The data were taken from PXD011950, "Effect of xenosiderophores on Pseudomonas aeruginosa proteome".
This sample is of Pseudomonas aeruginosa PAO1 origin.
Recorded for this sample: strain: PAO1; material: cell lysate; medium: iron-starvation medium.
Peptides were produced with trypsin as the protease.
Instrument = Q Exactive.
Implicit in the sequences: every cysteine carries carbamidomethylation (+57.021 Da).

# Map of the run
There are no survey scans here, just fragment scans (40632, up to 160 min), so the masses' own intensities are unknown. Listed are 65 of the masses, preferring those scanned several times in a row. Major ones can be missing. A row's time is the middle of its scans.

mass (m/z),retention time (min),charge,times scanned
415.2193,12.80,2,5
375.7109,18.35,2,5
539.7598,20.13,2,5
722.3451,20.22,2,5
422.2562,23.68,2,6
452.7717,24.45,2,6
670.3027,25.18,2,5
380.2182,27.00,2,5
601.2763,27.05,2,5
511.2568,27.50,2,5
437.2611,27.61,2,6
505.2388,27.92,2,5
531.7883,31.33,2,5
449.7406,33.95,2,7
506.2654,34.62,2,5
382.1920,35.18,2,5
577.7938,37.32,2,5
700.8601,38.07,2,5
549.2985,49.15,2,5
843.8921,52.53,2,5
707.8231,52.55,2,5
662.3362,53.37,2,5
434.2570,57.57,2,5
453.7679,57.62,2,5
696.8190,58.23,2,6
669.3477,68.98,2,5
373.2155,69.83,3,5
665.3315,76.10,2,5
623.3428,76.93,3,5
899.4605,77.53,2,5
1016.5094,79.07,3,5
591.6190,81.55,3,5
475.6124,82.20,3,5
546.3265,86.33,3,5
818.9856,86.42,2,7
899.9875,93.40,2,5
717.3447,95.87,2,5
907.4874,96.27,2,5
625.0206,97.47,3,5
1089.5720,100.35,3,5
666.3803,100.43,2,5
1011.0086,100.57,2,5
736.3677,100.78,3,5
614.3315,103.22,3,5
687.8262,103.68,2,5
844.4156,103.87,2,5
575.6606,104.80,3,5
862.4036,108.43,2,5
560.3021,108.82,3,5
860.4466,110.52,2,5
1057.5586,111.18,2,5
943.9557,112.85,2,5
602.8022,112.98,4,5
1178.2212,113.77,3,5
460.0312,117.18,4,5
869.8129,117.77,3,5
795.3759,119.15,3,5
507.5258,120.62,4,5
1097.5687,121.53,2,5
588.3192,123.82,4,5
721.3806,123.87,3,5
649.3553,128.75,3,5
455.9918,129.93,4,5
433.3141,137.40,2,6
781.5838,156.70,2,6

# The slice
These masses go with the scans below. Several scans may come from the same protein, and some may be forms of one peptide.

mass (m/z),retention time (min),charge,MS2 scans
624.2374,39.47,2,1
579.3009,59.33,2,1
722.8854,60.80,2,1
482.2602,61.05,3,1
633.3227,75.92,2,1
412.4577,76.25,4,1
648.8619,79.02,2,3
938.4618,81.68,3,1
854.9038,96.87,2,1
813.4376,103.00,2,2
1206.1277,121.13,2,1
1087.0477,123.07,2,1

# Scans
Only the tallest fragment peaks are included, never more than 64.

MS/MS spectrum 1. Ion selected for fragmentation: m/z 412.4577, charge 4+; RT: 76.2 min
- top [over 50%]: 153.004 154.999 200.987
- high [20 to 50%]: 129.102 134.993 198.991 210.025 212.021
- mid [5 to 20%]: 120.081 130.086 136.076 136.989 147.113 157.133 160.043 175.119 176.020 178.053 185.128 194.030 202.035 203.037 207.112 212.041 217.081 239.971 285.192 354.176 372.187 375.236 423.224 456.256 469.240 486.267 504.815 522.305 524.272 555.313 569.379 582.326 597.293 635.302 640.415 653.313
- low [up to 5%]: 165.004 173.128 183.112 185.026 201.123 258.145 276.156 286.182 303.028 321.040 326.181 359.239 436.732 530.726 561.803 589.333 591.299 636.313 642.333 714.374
Hits:
* IDEQNVTHLPMHGR, uncertain, 60%
Assignments: 175.119 y1, 201.123 a2, 524.272 y9(2+), 597.293 y5, 636.313 y11-18(2+)

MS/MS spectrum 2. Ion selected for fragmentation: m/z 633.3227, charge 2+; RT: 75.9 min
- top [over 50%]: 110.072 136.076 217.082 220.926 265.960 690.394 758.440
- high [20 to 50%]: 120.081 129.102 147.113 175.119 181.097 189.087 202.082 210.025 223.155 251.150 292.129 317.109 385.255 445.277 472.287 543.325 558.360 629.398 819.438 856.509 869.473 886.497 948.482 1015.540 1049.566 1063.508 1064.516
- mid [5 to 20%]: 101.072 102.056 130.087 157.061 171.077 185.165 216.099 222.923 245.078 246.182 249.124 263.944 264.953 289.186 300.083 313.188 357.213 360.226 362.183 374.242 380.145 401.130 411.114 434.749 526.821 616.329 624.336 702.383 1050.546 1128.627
Hits:
* SEYQEALAQVK, secure, 99%
Assignments: 101.072 Q immonium, 102.056 E immonium, 129.102 y1-18, 130.087 y1-17, 136.076 Y immonium, 147.113 y1, 189.087 a2, 217.082 b2, 246.182 y2, 313.188 LAQ internal, 357.213 y3-17, 374.242 y3, 380.145 b3, 434.749 y8-18(2+), 445.277 y4, 558.360 y5, 629.398 y6, 758.440 y7, 869.473 y8-17, 886.497 y8, 1049.566 y9
Further peaks fit a co-eluting peptide: SNDEEFASPLR, charge 2, m/z 632.79; its peaks: 175.119 y1, 202.082 b2, 317.109 b3, 385.255 y3, 472.287 y4, 543.325 y5, 690.394 y6, 819.438 y7, 948.482 y8, 1063.508 y9

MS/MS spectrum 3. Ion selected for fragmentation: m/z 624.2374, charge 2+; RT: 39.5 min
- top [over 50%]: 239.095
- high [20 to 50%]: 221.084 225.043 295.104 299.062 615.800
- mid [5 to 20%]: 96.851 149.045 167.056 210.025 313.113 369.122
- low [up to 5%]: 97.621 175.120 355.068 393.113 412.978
Hits: not identified

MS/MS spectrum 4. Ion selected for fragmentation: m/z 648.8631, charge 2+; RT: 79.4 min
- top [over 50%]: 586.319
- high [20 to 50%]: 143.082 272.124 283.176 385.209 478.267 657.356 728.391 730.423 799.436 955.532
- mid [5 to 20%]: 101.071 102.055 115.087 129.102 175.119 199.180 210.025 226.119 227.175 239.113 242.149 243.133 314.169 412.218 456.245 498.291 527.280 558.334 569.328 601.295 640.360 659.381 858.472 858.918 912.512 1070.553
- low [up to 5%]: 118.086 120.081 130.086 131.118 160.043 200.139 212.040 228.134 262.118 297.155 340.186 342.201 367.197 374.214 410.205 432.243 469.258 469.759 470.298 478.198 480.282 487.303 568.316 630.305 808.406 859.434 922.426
Hits:
* LLDPQATAIAAGR, probable, 90%
Assignments: 101.071 Q immonium, 175.119 y1, 199.180 a2, 227.175 b2, 297.155 PQA internal, 342.201 b3, 374.214 y4, 469.258 y10-18(2+), 469.759 y10-17(2+), 478.267 y10(2+), 487.303 y5, 558.334 y6, 640.360 precursor-17(2+), 659.381 y7, 730.423 y8, 858.472 y9, 955.532 y10, 1070.553 y11

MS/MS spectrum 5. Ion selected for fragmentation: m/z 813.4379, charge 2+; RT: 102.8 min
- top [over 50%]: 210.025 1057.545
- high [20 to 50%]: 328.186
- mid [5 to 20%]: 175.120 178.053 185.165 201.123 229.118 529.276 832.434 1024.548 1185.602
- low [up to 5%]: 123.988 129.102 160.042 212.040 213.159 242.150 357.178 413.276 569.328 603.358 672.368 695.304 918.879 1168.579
Hits:
* LVDLQPQGGDALIMR, secure, 99%
Assignments: 175.120 y1, 185.165 a2, 201.123 DL-28 internal, 213.159 b2, 229.118 DL internal, 242.150 LQ internal, 328.186 b3, 357.178 DLQ internal, 529.276 y10(2+), 569.328 b5, 603.358 y5, 832.434 y8, 1057.545 y10, 1168.579 y11-17, 1185.602 y11

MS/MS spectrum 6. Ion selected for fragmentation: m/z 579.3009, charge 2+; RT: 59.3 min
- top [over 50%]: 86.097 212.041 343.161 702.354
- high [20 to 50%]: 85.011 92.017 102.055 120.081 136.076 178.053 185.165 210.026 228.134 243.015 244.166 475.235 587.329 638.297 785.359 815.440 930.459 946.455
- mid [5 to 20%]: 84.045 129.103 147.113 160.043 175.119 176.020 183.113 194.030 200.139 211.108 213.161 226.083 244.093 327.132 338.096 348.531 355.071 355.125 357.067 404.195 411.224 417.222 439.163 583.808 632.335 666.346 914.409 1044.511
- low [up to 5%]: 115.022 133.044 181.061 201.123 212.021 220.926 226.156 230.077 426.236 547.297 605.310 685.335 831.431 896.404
Hits:
* LNDLN[Deamidated]GLNQR, secure, 99%
Assignments: 84.045 Q-17 immonium, 86.097 L/I immonium, 175.119 y1, 200.139 a2, 211.108 b2-17, 228.134 b2, 343.161 b3, 417.222 y3, 587.329 y5, 685.335 y6-17, 702.354 y6, 815.440 y7, 930.459 y8, 1044.511 y9

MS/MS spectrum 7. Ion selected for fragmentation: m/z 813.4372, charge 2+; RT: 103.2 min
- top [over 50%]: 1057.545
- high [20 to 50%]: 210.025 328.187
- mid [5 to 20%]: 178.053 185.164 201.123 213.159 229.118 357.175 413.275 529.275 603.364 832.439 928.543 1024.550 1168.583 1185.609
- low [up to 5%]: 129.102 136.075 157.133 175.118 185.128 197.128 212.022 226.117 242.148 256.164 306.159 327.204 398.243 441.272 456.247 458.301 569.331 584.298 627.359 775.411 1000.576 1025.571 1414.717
Same precursor as scan 5 and at about the same time. Recurring here: that scan's b3, b5, y1, y5, y8, y10, y10(2+) and y11.
Hits:
* LVDLQPQGGDALIMR, secure, 99%
Assignments: 157.133 AL-28 internal, 175.118 y1, 185.128 AL internal, 185.164 a2, 201.123 DL-28 internal, 213.159 b2, 226.117 QP internal, 229.118 DL internal, 242.148 LQ internal, 306.159 y2, 328.187 b3, 357.175 DLQ internal, 413.275 a4, 441.272 b4, 456.247 VDLQ internal, 529.275 y10(2+), 569.331 b5, 584.298 y11-18(2+), 603.364 y5, 775.411 y7, 832.439 y8, 1057.545 y10, 1168.583 y11-17, 1185.609 y11

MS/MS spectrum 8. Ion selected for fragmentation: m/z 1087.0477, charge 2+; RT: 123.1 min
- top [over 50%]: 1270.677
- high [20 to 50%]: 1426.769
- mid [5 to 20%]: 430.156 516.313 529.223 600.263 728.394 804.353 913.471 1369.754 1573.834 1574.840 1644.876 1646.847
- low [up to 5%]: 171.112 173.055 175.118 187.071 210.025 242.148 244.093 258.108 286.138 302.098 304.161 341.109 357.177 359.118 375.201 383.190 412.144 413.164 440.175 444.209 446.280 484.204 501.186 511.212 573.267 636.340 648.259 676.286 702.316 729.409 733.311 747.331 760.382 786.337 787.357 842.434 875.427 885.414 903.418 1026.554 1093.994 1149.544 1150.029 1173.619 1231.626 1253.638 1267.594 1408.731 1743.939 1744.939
Hits:
* GDADAVAFGVPFIANPDLVER, secure, 99%
Assignments: 171.112 AV internal, 173.055 b2, 175.118 y1, 187.071 DA internal, 242.148 AVA internal, 244.093 b3, 258.108 ADA internal, 286.138 DAV internal, 302.098 DAD internal, 304.161 y2, 341.109 b4-18, 357.177 ADAV internal, 359.118 b4, 375.201 VAFG internal, 412.144 b5-18, 430.156 b5, 511.212 b6-18, 516.313 y4, 529.223 b6, 600.263 b7, 728.394 y6, 747.331 b8, 786.337 b9-18, 804.353 b9, 842.434 y7, 875.427 a10, 885.414 b10-18, 903.418 b10, 913.471 y8, 1026.554 y9, 1173.619 y10, 1253.638 y11-17, 1270.677 y11, 1369.754 y12, 1426.769 y13, 1573.834 y14, 1574.840 y14 iso1, 1644.876 y15, 1743.939 y16

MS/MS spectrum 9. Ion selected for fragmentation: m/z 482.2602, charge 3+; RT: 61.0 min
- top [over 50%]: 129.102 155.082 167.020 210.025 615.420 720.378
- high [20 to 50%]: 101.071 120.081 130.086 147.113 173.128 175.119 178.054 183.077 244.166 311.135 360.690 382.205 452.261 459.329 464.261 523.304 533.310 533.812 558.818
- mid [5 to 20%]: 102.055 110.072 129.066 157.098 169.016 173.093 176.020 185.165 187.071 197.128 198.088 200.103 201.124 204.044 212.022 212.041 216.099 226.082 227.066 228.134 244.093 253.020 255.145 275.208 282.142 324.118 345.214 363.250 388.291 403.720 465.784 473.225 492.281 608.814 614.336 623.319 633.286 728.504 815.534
Hits:
* EAQADDSIGVALKK, secure, 99%
Assignments: 101.071 Q immonium, 102.055 a1, 129.102 y1-18, 130.086 y1-17, 147.113 y1, 173.093 a2, 183.077 b2-18, 228.134 GVA internal, 275.208 y2, 311.135 b3-18, 388.291 y3, 459.329 y4, 465.784 y9(2+), 523.304 y10(2+), 558.818 y11(2+), 614.336 y12-17(2+), 615.420 y6, 728.504 y7, 815.534 y8

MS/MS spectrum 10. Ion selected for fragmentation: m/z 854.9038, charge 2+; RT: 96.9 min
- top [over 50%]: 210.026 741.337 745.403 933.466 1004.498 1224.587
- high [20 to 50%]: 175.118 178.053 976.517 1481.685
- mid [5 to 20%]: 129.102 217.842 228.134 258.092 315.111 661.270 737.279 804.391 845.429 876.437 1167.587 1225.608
Hits:
* INPCGYAGMPMTQLR, secure, 99%
Assignments: 175.118 y1, 228.134 b2, 258.092 PC internal, 315.111 PCG internal, 741.337 y13(2+), 745.403 y6, 876.437 y7, 933.466 y8, 1004.498 y9, 1224.587 y11, 1481.685 y13

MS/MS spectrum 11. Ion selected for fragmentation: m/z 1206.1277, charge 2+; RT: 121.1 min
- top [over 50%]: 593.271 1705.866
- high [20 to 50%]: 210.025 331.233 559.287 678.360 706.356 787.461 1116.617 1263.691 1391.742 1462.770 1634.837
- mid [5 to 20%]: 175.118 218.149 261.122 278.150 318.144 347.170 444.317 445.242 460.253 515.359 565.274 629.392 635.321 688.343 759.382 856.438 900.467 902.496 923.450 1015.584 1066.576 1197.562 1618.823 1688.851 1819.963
Hits:
* AFGGPYIANEQFTLDSANAILAK, probable, 90%
Assignments: 218.149 y2, 261.122 PY internal, 318.144 GPY internal, 331.233 y3, 444.317 y4, 445.242 PYIA internal, 515.359 y5, 559.287 PYIAN internal, 565.274 a6, 593.271 b6, 629.392 y6, 678.360 a7, 688.343 b7-18, 706.356 b7, 759.382 b8-18, 787.461 y8, 902.496 y9, 1015.584 y10, 1116.617 y11, 1263.691 y12, 1391.742 y13, 1634.837 y15, 1688.851 y16-17, 1705.866 y16

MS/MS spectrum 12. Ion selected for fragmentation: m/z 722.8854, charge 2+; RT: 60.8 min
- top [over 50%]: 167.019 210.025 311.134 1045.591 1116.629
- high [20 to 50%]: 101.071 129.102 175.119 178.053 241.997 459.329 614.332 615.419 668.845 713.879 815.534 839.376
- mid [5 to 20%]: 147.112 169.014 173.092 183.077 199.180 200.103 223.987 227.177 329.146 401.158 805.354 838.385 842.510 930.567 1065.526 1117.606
Same neutral mass as scan 9, at another charge and at about the same time. The peaks in common include scan 9's y1, y4, y6 and y8.
Hits:
* EAQADDSIGVALKK, secure, 99%
Assignments: 101.071 Q immonium, 129.102 y1-18, 147.112 y1, 173.092 a2, 183.077 b2-18, 200.103 AQ internal, 311.134 b3-18, 329.146 b3, 459.329 y4, 614.332 y12-17(2+), 615.419 y6, 713.879 precursor-18(2+), 815.534 y8, 930.567 y9, 1045.591 y10, 1116.629 y11

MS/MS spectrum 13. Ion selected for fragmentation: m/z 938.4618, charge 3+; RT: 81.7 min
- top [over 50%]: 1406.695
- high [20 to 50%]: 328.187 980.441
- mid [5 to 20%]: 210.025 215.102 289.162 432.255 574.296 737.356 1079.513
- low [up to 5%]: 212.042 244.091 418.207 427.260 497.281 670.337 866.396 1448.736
Hits: not identified

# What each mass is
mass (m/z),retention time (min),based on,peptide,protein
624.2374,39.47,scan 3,unlabelled,-
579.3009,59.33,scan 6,LNDLN[Deamidated]GLNQR,EAL domain-containing protein (Q9I3R4)
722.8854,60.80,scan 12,EAQADDSIGVALKK,Alkene reductase (A0A0Q0YJX1)
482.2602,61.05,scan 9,EAQADDSIGVALKK,Alkene reductase (A0A0Q0YJX1)
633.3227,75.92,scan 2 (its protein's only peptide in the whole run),SEYQEALAQVK,Uncharacterized protein (Q9HYU0) (rests on one peptide)
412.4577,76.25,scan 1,IDEQNVTHLPMHGR (uncertain),"Lipopolysaccharide export system ATP-binding protein LptB (Q9HVV6), if the peptide is right"
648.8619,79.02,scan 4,LLDPQATAIAAGR,EAL domain-containing protein (Q9I3R4)
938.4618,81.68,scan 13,unlabelled,-
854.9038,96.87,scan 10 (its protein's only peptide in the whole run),INPCGYAGMPMTQLR,lipB (rests on one peptide)
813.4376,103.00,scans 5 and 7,LVDLQPQGGDALIMR,EAL domain-containing protein (Q9I3R4)
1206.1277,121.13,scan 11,AFGGPYIANEQFTLDSANAILAK,-
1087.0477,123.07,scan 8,GDADAVAFGVPFIANPDLVER,Alkene reductase (A0A0Q0YJX1)

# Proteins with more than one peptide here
- Scans 4, 5, 6 and 7: 3 peptides of EAL domain-containing protein (PA1433, Q9I3R4). These scans cover residues 109-123, 274-283 and 450-462 of its 650 residues.
- Scans 8, 9 and 12: 2 peptides of Alkene reductase (GNQ48_10965, A0A0Q0YJX1). These scans cover residues 263-276 and 300-320 of its 350 residues.